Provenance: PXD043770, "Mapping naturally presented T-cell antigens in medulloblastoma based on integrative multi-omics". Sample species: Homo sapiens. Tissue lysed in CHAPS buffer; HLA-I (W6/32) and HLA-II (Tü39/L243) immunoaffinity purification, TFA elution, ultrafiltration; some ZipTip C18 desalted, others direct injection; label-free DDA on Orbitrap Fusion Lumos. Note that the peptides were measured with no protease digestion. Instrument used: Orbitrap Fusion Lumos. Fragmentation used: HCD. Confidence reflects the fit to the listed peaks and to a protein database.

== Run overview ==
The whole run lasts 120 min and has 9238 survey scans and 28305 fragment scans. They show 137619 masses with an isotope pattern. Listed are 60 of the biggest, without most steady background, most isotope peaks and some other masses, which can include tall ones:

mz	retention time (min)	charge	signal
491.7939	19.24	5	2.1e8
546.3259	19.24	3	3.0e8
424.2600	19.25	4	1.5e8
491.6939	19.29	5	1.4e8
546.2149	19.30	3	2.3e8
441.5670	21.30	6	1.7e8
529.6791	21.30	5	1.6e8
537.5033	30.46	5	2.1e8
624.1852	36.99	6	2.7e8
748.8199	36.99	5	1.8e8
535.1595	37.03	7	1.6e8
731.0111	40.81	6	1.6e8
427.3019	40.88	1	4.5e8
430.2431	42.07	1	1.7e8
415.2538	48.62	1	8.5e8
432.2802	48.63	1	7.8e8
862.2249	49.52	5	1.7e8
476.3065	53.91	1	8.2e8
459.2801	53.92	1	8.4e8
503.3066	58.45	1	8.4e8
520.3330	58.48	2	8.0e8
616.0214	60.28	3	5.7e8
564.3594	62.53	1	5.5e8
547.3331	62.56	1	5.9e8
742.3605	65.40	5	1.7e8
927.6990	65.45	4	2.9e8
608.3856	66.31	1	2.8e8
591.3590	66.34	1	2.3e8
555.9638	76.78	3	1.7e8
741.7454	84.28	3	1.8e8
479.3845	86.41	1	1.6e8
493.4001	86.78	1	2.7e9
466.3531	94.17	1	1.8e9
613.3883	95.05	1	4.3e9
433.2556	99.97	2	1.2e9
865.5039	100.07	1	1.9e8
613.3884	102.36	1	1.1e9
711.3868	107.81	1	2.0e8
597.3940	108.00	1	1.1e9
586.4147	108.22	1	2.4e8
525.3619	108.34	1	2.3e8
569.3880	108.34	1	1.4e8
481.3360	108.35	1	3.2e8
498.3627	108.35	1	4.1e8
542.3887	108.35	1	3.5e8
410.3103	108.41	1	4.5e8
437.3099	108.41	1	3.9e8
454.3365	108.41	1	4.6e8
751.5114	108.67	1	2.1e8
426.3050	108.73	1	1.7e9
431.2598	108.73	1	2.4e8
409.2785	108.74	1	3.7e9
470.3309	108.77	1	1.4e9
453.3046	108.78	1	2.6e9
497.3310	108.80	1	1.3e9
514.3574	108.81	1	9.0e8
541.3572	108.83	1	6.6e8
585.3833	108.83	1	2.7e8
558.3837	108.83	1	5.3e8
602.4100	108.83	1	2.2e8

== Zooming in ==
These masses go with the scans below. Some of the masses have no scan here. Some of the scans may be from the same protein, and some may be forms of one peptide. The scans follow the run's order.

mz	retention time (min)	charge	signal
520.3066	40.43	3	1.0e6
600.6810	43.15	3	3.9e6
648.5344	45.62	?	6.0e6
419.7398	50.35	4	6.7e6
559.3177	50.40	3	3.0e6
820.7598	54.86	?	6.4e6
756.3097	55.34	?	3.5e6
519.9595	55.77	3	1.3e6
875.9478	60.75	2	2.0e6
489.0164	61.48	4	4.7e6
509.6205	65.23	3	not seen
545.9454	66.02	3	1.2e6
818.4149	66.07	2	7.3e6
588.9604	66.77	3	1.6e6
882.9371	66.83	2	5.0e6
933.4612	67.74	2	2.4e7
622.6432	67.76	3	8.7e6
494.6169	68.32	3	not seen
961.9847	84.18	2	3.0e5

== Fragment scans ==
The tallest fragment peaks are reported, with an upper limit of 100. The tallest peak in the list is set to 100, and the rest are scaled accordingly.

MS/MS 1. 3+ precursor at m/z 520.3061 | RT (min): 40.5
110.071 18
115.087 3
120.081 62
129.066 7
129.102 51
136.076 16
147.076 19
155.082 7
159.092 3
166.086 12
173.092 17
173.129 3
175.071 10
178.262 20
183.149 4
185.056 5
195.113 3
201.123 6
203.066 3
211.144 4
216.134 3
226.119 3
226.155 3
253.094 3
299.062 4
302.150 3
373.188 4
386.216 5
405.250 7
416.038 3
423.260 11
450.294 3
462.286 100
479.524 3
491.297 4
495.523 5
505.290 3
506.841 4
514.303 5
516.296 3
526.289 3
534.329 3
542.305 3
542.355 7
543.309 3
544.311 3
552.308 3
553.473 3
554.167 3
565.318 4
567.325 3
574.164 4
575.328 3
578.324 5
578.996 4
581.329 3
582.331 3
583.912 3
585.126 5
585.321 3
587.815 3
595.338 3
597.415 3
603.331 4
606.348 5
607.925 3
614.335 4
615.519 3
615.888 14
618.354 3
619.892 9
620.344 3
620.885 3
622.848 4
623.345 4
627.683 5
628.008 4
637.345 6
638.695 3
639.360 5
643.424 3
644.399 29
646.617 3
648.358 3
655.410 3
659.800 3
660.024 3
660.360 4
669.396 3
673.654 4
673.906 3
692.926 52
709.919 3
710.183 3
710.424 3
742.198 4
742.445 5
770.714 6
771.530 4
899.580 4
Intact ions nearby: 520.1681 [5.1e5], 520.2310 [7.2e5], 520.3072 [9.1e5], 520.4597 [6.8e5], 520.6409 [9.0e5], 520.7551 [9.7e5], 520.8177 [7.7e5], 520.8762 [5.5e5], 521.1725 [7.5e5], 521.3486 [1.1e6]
Peaks accounted for: 120.08 -> immonium F, 129.07 -> y2-H2O, 147.08 -> y2, 175.07 -> b2, 302.15 -> PGF internal, 373.19 -> PGFA internal, 450.29 -> y8++, 462.29 -> y13+++, 491.30 -> y14+++, 514.30 -> prec-H2O+++, 542.36 -> y10++, 615.89 -> y11++, 643.42 -> y6, 644.40 -> y12++, 692.93 -> y13++, 742.45 -> b14++, 899.58 -> y8
Hits:
1. SSPGFAIQKIRVKAG (confidence 0.99)
Protein: Lipoprotein lipase (LPL, P06858)

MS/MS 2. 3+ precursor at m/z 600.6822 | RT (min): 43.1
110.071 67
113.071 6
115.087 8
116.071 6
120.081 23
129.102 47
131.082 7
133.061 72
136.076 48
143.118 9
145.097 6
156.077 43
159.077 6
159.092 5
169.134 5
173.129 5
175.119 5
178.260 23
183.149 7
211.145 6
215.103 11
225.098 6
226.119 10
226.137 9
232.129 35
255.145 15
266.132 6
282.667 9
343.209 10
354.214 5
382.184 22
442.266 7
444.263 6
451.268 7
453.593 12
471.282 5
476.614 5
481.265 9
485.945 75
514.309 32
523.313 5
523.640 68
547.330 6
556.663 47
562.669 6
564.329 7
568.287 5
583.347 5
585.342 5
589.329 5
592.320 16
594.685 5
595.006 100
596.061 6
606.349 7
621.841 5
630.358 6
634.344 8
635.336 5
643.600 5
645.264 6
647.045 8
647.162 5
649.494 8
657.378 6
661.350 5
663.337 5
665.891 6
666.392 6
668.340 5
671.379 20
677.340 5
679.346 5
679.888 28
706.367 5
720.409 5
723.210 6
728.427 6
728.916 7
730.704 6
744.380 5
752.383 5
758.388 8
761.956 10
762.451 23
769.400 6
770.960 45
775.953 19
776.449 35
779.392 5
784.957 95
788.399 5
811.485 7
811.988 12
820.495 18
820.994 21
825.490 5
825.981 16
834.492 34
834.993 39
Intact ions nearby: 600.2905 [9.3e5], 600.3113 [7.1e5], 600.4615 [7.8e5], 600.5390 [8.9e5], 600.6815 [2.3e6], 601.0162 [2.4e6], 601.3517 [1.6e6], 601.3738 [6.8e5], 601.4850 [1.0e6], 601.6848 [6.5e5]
Peaks accounted for: 133.06 -> y1, 136.08 -> immonium Y, 215.10 -> y2-NH3, 232.13 -> y2, 442.27 -> y4, 481.27 -> b8++, 594.69 -> prec-H2O+++, 595.01 -> prec-NH3+++, 621.84 -> b11-NH3++, 630.36 -> b11++, 671.38 -> b12-NH3++, 679.89 -> b12++, 775.95 -> b14-H2O++, 776.45 -> b14-NH3++, 784.96 -> b14++, 825.49 -> b15-H2O++, 825.98 -> b15-NH3++, 834.49 -> b15++, 834.99 -> b15++ isotope
Hits:
1. YSIVRRADRAAVPIVN (confidence 0.90)
Protein: Collagen alpha-1(XVIII) chain (COL18A1, P39060)

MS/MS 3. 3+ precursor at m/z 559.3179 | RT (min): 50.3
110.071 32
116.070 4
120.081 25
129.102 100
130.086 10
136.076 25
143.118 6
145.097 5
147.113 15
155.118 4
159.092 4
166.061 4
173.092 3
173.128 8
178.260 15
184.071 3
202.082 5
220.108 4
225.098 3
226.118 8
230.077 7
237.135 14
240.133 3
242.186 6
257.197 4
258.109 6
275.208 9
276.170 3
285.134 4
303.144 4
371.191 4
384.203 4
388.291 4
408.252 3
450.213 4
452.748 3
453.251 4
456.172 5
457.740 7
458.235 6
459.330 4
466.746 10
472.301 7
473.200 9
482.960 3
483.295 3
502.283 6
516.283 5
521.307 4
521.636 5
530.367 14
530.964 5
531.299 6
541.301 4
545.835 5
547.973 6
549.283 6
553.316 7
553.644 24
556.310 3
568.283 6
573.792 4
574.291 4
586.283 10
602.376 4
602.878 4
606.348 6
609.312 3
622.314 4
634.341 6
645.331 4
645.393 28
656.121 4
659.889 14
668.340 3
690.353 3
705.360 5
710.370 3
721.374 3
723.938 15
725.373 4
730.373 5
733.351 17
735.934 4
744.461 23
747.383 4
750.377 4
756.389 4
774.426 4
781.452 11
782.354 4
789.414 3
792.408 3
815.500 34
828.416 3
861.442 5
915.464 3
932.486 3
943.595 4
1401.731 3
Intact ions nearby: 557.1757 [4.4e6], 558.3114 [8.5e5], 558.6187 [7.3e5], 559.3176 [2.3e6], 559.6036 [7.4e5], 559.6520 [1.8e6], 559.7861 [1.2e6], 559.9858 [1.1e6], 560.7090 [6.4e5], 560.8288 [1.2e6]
Peaks accounted for: 120.08 -> immonium F, 129.10 -> y1-H2O, 130.09 -> y1-NH3, 147.11 -> y1, 202.08 -> a2, 230.08 -> b2, 242.19 -> LK internal, 257.20 -> y2-H2O, 258.11 -> DAA internal, 275.21 -> y2, 276.17 -> FK internal, 285.13 -> b5-NH3++, 371.19 -> DAAL internal, 388.29 -> y3, 408.25 -> y8++, 456.17 -> b4-NH3, 457.74 -> b8-H2O++, 458.24 -> b8-NH3++, 459.33 -> y4, 466.75 -> b8++, 472.30 -> y9++, 473.20 -> b4, 482.96 -> y13+++, 483.30 -> y13+++ isotope, 516.28 -> b9++, 521.31 -> y14+++, 530.37 -> y5, 545.84 -> y10++, 553.32 -> prec-H2O+++, 553.64 -> prec-NH3+++, 573.79 -> b10++, 574.29 -> b10++ isotope, 586.28 -> b5, 602.38 -> y11++, 602.88 -> y11++ isotope, 609.31 -> b11++, 645.39 -> y6, 659.89 -> y12++, 705.36 -> a6, 723.94 -> y13++, 733.35 -> b6, 744.46 -> y7, 781.45 -> y14++, 815.50 -> y8, 861.44 -> b7, 915.46 -> b8-NH3, 932.49 -> b8, 943.60 -> y9, 1401.73 -> b13
Hits:
1. NDKDLFKAVDAALKK (confidence 0.99)
Protein: Kininogen-1 (KNG1, P01042)

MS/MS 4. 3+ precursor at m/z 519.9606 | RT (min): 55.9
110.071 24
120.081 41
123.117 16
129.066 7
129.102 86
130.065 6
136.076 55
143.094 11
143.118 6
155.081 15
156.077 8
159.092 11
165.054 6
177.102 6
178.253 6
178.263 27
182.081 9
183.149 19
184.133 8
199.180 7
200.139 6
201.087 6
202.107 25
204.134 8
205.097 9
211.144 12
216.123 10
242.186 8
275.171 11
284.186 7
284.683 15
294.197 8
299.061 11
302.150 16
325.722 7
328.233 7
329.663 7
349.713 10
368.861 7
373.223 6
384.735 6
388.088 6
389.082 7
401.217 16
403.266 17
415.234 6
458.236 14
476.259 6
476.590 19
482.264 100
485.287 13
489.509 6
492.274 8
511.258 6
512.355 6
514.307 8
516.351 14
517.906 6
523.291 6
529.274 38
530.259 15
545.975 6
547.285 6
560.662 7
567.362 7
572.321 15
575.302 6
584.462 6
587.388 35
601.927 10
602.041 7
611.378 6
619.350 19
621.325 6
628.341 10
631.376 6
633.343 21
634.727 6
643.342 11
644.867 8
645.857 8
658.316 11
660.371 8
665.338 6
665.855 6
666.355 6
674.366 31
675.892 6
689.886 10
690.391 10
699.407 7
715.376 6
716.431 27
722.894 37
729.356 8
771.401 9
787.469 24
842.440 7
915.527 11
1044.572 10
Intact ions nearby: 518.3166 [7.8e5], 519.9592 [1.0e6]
Peaks accounted for: 120.08 -> immonium F, 183.15 -> a2, 204.13 -> y2, 211.14 -> b2, 275.17 -> y3, 294.20 -> y6++, 302.15 -> PGF internal, 328.23 -> KAK internal, 349.71 -> y7-H2O++, 401.22 -> PGFV internal, 403.27 -> y4, 415.23 -> b4, 482.26 -> y14+++, 514.31 -> b5, 516.35 -> y5, 530.26 -> PGFVE internal, 572.32 -> y11++, 587.39 -> y6, 633.34 -> b12-H2O++, 643.34 -> b6, 645.86 -> y12++, 658.32 -> PGFVEQ internal, 665.86 -> y13-NH3++, 666.36 -> y13-NH3++ isotope, 674.37 -> y13++, 699.41 -> y7-NH3, 716.43 -> y7, 722.89 -> y14++, 771.40 -> b7, 787.47 -> y8, 842.44 -> b8, 915.53 -> y9, 1044.57 -> y10
Hits:
1. LPGFVEQAEALKAKG (confidence 0.99)
Protein: Peroxiredoxin-5, mitochondrial (PRDX5, P30044)

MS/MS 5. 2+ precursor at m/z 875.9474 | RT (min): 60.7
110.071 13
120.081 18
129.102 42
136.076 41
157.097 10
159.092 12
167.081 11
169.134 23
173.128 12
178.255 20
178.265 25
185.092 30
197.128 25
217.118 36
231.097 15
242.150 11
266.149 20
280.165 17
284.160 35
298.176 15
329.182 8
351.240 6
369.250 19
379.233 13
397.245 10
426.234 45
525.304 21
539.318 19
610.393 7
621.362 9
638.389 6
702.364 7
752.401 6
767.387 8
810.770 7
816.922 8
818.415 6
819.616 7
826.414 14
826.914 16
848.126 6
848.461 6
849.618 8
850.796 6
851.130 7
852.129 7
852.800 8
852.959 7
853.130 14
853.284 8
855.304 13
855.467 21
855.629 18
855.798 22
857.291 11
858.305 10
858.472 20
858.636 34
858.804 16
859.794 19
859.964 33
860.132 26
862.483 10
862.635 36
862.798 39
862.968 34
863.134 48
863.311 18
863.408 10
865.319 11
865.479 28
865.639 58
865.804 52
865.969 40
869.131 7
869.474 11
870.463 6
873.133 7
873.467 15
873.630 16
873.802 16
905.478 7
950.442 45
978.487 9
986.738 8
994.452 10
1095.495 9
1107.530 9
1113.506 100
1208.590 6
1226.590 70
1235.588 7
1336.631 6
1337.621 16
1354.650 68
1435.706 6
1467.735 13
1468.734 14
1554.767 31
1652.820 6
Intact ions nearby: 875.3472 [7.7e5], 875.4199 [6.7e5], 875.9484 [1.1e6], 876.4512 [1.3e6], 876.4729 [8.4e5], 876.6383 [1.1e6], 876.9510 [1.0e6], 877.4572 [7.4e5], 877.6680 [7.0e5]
Peaks accounted for: 136.08 -> immonium Y, 169.13 -> a2, 197.13 -> b2, 231.10 -> y2-H2O, 266.15 -> b3-H2O, 280.17 -> PSI-H2O internal, 284.16 -> b3, 298.18 -> PSI internal, 329.18 -> SIQ internal, 369.25 -> a4, 379.23 -> b4-H2O, 397.25 -> b4, 426.23 -> PSIQ internal, 525.30 -> b5, 539.32 -> PSIQI internal, 610.39 -> a6, 621.36 -> b6-NH3, 638.39 -> b6, 826.41 -> y14++, 826.91 -> y14++ isotope, 863.41 -> y7, 950.44 -> y8, 1095.50 -> y9-H2O, 1113.51 -> y9, 1208.59 -> y10-H2O, 1226.59 -> y10, 1336.63 -> y11-H2O, 1337.62 -> y11-NH3, 1354.65 -> y11, 1467.74 -> y12, 1468.73 -> y12 isotope, 1554.77 -> y13
Hits:
1. VPSIQIYSSRELEET (confidence 0.99)
Protein: CLIP-associating protein 2 (CLASP2, O75122)

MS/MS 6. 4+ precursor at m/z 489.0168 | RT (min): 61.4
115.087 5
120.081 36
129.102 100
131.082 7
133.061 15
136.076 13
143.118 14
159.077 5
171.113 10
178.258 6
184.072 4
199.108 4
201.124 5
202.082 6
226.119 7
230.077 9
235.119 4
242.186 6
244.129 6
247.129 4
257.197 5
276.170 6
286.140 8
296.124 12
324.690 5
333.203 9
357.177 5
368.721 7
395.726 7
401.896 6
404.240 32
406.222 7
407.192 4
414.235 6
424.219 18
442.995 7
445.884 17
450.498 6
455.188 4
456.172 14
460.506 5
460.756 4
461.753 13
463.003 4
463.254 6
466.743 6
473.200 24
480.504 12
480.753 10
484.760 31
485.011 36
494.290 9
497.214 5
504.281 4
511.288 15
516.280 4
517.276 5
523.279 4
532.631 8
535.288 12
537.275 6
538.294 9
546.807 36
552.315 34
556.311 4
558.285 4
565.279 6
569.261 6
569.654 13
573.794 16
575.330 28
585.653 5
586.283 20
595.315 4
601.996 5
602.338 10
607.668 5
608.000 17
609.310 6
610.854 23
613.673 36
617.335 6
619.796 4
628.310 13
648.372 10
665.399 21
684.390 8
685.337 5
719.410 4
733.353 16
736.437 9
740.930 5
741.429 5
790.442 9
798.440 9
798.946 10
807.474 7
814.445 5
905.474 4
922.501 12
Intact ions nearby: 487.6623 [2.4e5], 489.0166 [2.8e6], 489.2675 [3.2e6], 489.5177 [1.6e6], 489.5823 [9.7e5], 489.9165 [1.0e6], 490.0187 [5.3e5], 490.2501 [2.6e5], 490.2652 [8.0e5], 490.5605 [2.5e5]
Relative to scan 3, the neutral mass is about 277.11 Da heavier. The peaks in common include that scan's b2, b4, b5, b6, b8++, b9++, b10++ and b11++. Shifted by that mass: that scan's y1 to 424.22 (y3 here), y2 to 552.32 (y4 here), y3 to 665.40 (y5 here), y4 to 736.44 (y6 here), y5 to 807.47 (y7 here).
Peaks accounted for: 120.08 -> immonium F, 133.06 -> y1, 136.08 -> immonium Y, 143.12 -> AV-CO internal, 171.11 -> AV internal, 202.08 -> a2, 230.08 -> b2, 242.19 -> LK internal, 244.13 -> DK internal, 257.20 -> KK internal, 276.17 -> FK internal, 286.14 -> AVD internal, 296.12 -> y2, 324.69 -> y5-NH3++, 333.20 -> y5++, 357.18 -> AVDA internal, 368.72 -> y6++, 395.73 -> y7-NH3++, 404.24 -> y7++, 407.19 -> y3-NH3, 414.24 -> KAVD internal, 424.22 -> y3, 455.19 -> b4-H2O, 456.17 -> b4-NH3, 460.51 -> y16++++, 460.76 -> y16++++ isotope, 461.75 -> y8++, 466.74 -> b8++, 473.20 -> b4, 484.76 -> prec-NH3++++, 485.01 -> prec-NH3++++ isotope, 494.29 -> y13+++, 504.28 -> KDLF internal, 511.29 -> y9++, 516.28 -> b9++, 532.63 -> y14+++, 535.29 -> y4-NH3, 538.29 -> y10-NH3++, 546.81 -> y10++, 552.32 -> y4, 558.29 -> a5, 565.28 -> b10-NH3++, 569.26 -> b5-NH3, 573.79 -> b10++, 575.33 -> y15+++, 586.28 -> b5, 602.34 -> y11-NH3++, 607.67 -> b16+++, 609.31 -> b11++, 610.85 -> y11++, 613.67 -> y16+++, 648.37 -> y5-NH3, 665.40 -> y5, 684.39 -> y12++, 719.41 -> y6-NH3, 733.35 -> b6, 736.44 -> y6, 740.93 -> y13++, 741.43 -> y13++ isotope, 790.44 -> y7-NH3, 798.44 -> y14++, 798.95 -> y14++ isotope, 807.47 -> y7, 905.47 -> y8-NH3, 922.50 -> y8
Hits:
1. NDKDLFKAVDAALKKYN (confidence 0.99)
Protein: Kininogen-1 (KNG1, P01042)

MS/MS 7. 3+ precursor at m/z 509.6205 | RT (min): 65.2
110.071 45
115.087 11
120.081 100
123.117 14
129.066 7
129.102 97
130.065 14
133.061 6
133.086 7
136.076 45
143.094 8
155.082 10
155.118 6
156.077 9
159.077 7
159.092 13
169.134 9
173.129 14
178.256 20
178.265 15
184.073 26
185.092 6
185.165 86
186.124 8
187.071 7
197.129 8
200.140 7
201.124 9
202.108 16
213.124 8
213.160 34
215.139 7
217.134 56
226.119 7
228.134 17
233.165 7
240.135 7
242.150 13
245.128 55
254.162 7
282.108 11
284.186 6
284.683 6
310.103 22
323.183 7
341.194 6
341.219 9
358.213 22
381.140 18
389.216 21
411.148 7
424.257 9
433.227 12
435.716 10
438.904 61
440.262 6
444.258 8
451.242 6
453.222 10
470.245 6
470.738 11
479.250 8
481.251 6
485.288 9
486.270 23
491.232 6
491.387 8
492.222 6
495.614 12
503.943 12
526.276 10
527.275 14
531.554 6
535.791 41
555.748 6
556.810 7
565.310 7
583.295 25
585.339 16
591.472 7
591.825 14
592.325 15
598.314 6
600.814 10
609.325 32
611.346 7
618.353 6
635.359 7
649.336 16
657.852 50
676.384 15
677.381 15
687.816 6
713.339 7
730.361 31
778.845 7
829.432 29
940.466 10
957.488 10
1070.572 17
Peaks accounted for: 110.07 -> immonium H, 120.08 -> immonium F, 133.06 -> y1, 185.17 -> a2, 187.07 -> y2-NH3, 213.16 -> b2, 323.18 -> HGK internal, 341.22 -> LQV internal, 358.21 -> PFL internal, 389.22 -> y4, 438.90 -> y12+++, 470.74 -> y9-NH3++, 479.25 -> y9++, 486.27 -> PFLQ internal, 503.94 -> prec-NH3+++, 526.28 -> y5, 527.28 -> y10-NH3++, 535.79 -> y10++, 583.30 -> y6, 585.34 -> PFLQV internal, 600.81 -> y11-NH3++, 609.33 -> y11++, 649.34 -> y12-NH3++, 657.85 -> y12++, 713.34 -> y7-NH3, 730.36 -> y7, 829.43 -> y8, 940.47 -> y9-NH3, 957.49 -> y9, 1070.57 -> y10
Hits:
1. IVPFLQVFGHGKAN (confidence 0.99)
Protein: Solute carrier family 12 member 7 (SLC12A7, Q9Y666) (or a close relative)

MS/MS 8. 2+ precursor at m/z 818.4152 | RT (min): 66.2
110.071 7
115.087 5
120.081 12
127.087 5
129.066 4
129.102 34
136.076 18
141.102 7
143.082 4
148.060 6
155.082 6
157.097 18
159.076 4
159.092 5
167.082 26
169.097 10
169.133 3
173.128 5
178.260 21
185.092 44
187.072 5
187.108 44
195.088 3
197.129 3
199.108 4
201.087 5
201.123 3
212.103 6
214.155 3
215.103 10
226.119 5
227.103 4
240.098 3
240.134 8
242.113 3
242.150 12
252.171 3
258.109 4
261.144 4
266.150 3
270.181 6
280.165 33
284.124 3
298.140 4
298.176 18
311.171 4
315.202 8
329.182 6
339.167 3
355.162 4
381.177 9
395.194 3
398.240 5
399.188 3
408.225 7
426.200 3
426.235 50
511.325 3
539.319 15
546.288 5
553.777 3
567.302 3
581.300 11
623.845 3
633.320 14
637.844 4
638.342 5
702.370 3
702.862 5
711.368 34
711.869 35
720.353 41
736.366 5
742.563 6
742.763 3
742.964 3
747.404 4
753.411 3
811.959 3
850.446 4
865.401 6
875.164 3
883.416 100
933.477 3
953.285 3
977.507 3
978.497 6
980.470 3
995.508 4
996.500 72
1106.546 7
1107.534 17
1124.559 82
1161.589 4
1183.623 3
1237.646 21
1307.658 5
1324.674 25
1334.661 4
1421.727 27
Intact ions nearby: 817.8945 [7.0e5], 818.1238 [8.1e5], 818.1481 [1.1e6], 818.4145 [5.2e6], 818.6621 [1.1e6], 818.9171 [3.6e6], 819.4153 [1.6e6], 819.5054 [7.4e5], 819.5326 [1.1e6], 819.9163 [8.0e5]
Peaks accounted for: 136.08 -> immonium Y, 148.06 -> y1, 157.10 -> PS-CO internal, 167.08 -> PS-H2O internal, 169.13 -> VP-CO internal, 173.13 -> SI-CO internal, 185.09 -> PS internal, 187.11 -> a2, 197.13 -> VP internal, 201.12 -> SI internal, 214.16 -> IQ-CO internal, 215.10 -> b2, 242.15 -> IQ internal, 261.14 -> y2, 280.17 -> PSI-H2O internal, 298.18 -> PSI internal, 311.17 -> SIQ-H2O internal, 329.18 -> SIQ internal, 381.18 -> b4-H2O, 399.19 -> b4, 426.24 -> PSIQ internal, 539.32 -> PSIQI internal, 546.29 -> y4, 553.78 -> y9-H2O++, 633.32 -> y5, 711.37 -> y12++, 711.87 -> y12++ isotope, 720.35 -> y6, 753.41 -> b7, 865.40 -> y7-H2O, 883.42 -> y7, 978.50 -> y8-H2O, 996.50 -> y8, 1106.55 -> y9-H2O, 1107.53 -> y9-NH3, 1124.56 -> y9, 1237.65 -> y10, 1307.66 -> y11-NH3, 1324.67 -> y11, 1421.73 -> y12
Hits:
1. DVPSIQIYSSRELE (confidence 0.99)
Protein: CLIP-associating protein 2 (CLASP2, O75122)

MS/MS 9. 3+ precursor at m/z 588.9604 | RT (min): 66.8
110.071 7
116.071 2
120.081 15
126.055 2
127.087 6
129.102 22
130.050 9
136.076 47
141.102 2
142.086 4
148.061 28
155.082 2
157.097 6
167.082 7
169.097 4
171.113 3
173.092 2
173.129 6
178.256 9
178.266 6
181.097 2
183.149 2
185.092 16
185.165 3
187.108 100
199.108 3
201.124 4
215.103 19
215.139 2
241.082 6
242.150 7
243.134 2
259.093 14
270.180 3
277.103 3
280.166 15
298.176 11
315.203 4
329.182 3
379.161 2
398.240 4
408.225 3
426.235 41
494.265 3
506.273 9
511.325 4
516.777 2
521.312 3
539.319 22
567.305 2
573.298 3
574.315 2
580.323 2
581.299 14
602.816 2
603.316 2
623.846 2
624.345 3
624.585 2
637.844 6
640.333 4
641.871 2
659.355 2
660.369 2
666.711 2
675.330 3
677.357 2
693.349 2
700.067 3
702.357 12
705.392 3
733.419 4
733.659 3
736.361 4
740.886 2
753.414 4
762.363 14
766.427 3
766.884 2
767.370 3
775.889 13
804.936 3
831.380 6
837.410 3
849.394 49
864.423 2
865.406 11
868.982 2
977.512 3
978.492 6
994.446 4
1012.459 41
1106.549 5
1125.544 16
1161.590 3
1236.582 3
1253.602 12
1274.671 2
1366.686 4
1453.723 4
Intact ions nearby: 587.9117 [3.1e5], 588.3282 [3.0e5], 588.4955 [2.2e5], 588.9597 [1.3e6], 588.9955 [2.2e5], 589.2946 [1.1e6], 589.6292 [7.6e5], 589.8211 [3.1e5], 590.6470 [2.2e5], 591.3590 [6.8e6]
Relative to scan 8, this peptide measures about 129.04 Da heavier. Shared peaks include that scan's b2, b7 and y1. Moved by the same mass: scan 8's y4 to 675.33 (y5 here), y5 to 762.36 (y6 here), y6 to 849.39 (y7 here), y7 to 1012.46 (y8 here), y8 to 1125.54 (y9 here).
Peaks accounted for: 130.05 -> y1-H2O, 136.08 -> immonium Y, 148.06 -> y1, 157.10 -> PS-CO internal, 167.08 -> PS-H2O internal, 173.13 -> SI-CO internal, 185.09 -> PS internal, 187.11 -> a2, 201.12 -> SI internal, 215.10 -> b2, 215.14 -> EL-CO internal, 242.15 -> IQ internal, 243.13 -> EL internal, 259.09 -> y2-H2O, 277.10 -> y2, 280.17 -> PSI-H2O internal, 298.18 -> PSI internal, 329.18 -> SIQ internal, 426.24 -> PSIQ internal, 494.27 -> b5-H2O, 539.32 -> PSIQI internal, 640.33 -> b6, 675.33 -> y5, 753.41 -> b7, 762.36 -> y6, 766.88 -> y13-H2O++, 767.37 -> y13-NH3++, 775.89 -> y13++, 831.38 -> y7-H2O, 849.39 -> y7, 994.45 -> y8-H2O, 1012.46 -> y8, 1125.54 -> y9, 1236.58 -> y10-NH3, 1253.60 -> y10, 1366.69 -> y11, 1453.72 -> y12
Hits:
1. DVPSIQIYSSRELEE (confidence 0.99)
Protein: CLIP-associating protein 2 (CLASP2, O75122)

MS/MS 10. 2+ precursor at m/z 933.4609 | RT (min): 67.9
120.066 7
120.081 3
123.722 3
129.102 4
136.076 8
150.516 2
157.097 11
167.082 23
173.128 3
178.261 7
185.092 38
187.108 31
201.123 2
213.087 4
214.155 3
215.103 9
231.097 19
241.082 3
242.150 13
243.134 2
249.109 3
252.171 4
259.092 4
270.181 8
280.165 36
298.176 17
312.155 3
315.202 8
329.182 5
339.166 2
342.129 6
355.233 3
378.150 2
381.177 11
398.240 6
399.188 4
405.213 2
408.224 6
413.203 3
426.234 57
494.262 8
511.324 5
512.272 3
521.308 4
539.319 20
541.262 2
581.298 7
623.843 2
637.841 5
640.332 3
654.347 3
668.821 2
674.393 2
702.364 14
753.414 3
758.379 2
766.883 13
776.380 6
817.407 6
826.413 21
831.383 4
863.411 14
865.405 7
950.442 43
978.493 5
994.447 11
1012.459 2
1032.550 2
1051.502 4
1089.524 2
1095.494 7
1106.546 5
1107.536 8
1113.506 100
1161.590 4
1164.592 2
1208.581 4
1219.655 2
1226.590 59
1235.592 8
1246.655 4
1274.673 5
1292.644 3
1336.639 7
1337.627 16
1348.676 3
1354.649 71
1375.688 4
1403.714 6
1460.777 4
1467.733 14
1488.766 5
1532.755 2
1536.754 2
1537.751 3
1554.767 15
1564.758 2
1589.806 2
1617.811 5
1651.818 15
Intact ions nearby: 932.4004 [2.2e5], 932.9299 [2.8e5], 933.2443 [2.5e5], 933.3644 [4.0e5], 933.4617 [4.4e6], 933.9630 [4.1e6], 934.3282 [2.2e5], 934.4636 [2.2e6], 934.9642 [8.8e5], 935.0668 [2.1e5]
Against scan 9, the neutral mass is about 101.05 Da heavier. The peaks in common include scan 9's b2, b6 and b7. Moved by the same mass: scan 9's y1 to 249.11 (y2 here), y2 to 378.15 (y3 here), y5 to 776.38 (y6 here), y6 to 863.41 (y7 here), y7 to 950.44 (y8 here).
Peaks accounted for: 120.07 -> y1, 136.08 -> immonium Y, 157.10 -> PS-CO internal, 167.08 -> PS-H2O internal, 173.13 -> SI-CO internal, 185.09 -> PS internal, 187.11 -> a2, 201.12 -> SI internal, 214.16 -> IQ-CO internal, 215.10 -> b2, 231.10 -> y2-H2O, 241.08 -> EE-H2O internal, 242.15 -> IQ internal, 243.13 -> EL internal, 249.11 -> y2, 259.09 -> EE internal, 280.17 -> PSI-H2O internal, 298.18 -> PSI internal, 312.16 -> b3, 329.18 -> SIQ internal, 355.23 -> IQI internal, 378.15 -> y3, 381.18 -> b4-H2O, 399.19 -> b4, 405.21 -> QIY internal, 426.23 -> PSIQ internal, 494.26 -> b5-H2O, 512.27 -> b5, 539.32 -> PSIQI internal, 640.33 -> b6, 668.82 -> y11-H2O++, 753.41 -> b7, 776.38 -> y6, 817.41 -> y14-H2O++, 826.41 -> y14++, 863.41 -> y7, 950.44 -> y8, 1095.49 -> y9-H2O, 1113.51 -> y9, 1208.58 -> y10-H2O, 1226.59 -> y10, 1336.64 -> y11-H2O, 1337.63 -> y11-NH3, 1354.65 -> y11, 1375.69 -> b12, 1460.78 -> a13, 1467.73 -> y12, 1488.77 -> b13, 1536.75 -> y13-H2O, 1537.75 -> y13-NH3, 1554.77 -> y13, 1617.81 -> b14, 1651.82 -> y14
Hits:
1. DVPSIQIYSSRELEET (confidence 0.99)
Protein: CLIP-associating protein 2 (CLASP2, O75122)

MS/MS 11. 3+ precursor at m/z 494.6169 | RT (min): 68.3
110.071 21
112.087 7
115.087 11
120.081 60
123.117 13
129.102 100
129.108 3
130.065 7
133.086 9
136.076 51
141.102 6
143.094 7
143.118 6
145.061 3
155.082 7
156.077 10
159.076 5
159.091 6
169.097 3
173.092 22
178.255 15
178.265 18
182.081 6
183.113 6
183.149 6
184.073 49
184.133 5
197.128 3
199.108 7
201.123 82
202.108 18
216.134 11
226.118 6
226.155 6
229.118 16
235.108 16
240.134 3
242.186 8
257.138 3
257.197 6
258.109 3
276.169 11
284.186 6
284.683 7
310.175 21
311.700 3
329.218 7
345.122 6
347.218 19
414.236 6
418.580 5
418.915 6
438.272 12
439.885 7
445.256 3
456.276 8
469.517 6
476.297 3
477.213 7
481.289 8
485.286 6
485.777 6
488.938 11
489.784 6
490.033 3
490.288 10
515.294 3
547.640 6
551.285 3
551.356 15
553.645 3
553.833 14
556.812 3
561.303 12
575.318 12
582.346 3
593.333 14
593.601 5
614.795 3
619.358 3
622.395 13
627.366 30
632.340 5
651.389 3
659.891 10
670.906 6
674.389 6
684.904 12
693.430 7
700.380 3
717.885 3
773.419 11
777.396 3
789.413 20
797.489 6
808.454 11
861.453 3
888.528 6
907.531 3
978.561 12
Peaks accounted for: 120.08 -> immonium F, 136.08 -> immonium Y, 182.08 -> y1, 201.12 -> a2, 229.12 -> b2, 258.11 -> DAA internal, 310.18 -> y2, 311.70 -> y5++, 347.22 -> y6++, 414.24 -> KAVD internal, 418.58 -> y11+++, 418.92 -> y11+++ isotope, 438.27 -> y3, 445.26 -> y8-H2O++, 456.28 -> y12+++, 488.94 -> prec-NH3+++, 489.78 -> y9++, 551.36 -> y4, 553.83 -> y10++, 575.32 -> b5, 622.40 -> y5, 627.37 -> y11++, 674.39 -> b6, 693.43 -> y6, 789.41 -> b7, 808.45 -> y7, 907.53 -> y8, 978.56 -> y9
Hits:
1. DLFKAVDAALKKY (confidence 0.99)
Protein: Kininogen-1 (KNG1, P01042)

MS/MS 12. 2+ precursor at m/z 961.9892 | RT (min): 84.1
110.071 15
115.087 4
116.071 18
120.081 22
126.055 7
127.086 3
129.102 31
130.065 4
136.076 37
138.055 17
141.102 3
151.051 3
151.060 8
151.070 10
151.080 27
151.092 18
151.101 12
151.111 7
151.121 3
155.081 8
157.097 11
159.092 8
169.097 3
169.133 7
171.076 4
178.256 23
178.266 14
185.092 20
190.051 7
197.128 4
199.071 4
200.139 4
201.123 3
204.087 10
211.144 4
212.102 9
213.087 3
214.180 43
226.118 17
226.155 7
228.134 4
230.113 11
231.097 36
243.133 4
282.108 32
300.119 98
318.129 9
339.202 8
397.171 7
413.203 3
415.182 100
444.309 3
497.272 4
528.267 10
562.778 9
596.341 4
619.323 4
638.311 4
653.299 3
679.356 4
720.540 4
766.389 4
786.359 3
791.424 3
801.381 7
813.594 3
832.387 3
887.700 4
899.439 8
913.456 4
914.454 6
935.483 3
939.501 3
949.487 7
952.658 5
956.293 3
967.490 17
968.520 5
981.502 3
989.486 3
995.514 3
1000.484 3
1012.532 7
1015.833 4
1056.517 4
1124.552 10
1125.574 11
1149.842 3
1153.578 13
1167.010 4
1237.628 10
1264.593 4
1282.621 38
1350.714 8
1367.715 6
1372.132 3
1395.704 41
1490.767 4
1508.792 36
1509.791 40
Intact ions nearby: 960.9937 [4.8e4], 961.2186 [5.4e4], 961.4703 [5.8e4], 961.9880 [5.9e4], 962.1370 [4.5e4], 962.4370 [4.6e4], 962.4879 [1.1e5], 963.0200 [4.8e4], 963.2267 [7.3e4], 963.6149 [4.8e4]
Peaks accounted for: 110.07 -> immonium H, 116.07 -> y1, 120.08 -> immonium F, 157.10 -> SP-CO internal, 159.09 -> immonium W, 185.09 -> SP internal, 211.14 -> IP internal, 213.09 -> y2-H2O, 226.12 -> PQ internal, 228.13 -> a3, 231.10 -> y2, 243.13 -> EI internal, 300.12 -> y3-H2O, 318.13 -> y3, 339.20 -> PQL internal, 397.17 -> y4-H2O, 413.20 -> IPSD internal, 415.18 -> y4, 497.27 -> b5, 528.27 -> y5, 596.34 -> b6, 939.50 -> a9, 949.49 -> b9-H2O, 967.49 -> b9, 1153.58 -> b10, 1282.62 -> b11, 1367.72 -> a12, 1395.70 -> b12, 1490.77 -> b13-H2O, 1508.79 -> b13, 1509.79 -> b13 isotope
Hits:
1. ASPQLVFSHWEIIPSDP (confidence 0.99)
Protein: Elongation factor-like GTPase 1 (EFL1, Q7Z2Z2)

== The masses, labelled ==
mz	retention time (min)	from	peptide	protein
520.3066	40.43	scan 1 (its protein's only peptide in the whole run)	SSPGFAIQKIRVKAG	LPL (rests on one peptide)
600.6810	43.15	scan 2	YSIVRRADRAAVPIVN	COL18A1
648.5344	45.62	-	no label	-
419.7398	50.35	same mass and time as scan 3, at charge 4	NDKDLFKAVDAALKK	KNG1
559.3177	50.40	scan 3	NDKDLFKAVDAALKK	KNG1
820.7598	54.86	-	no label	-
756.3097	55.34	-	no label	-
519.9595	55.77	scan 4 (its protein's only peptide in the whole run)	LPGFVEQAEALKAKG	PRDX5 (rests on one peptide)
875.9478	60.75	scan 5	VPSIQIYSSRELEET	CLASP2
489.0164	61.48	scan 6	NDKDLFKAVDAALKKYN	KNG1
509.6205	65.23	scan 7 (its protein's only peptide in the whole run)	IVPFLQVFGHGKAN	SLC12A7 (or a close relative) (rests on one peptide)
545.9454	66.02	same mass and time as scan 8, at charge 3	DVPSIQIYSSRELE	CLASP2
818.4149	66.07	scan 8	DVPSIQIYSSRELE	CLASP2
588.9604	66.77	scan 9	DVPSIQIYSSRELEE	CLASP2
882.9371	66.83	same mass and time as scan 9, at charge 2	DVPSIQIYSSRELEE	CLASP2
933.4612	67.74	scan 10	DVPSIQIYSSRELEET	CLASP2
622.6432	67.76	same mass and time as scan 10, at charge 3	DVPSIQIYSSRELEET	CLASP2
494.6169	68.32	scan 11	DLFKAVDAALKKY	KNG1
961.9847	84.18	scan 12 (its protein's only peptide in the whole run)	ASPQLVFSHWEIIPSDP	EFL1 (rests on one peptide)

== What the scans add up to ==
- Scans 3, 6 and 11: 3 peptides of Kininogen-1 (KNG1, P01042). These scans cover residues 29-45 of its 644 residues.
- Scans 5, 8, 9 and 10: 4 peptides of CLIP-associating protein 2 (CLASP2, O75122). These scans cover residues 76-91 of its 1294 residues.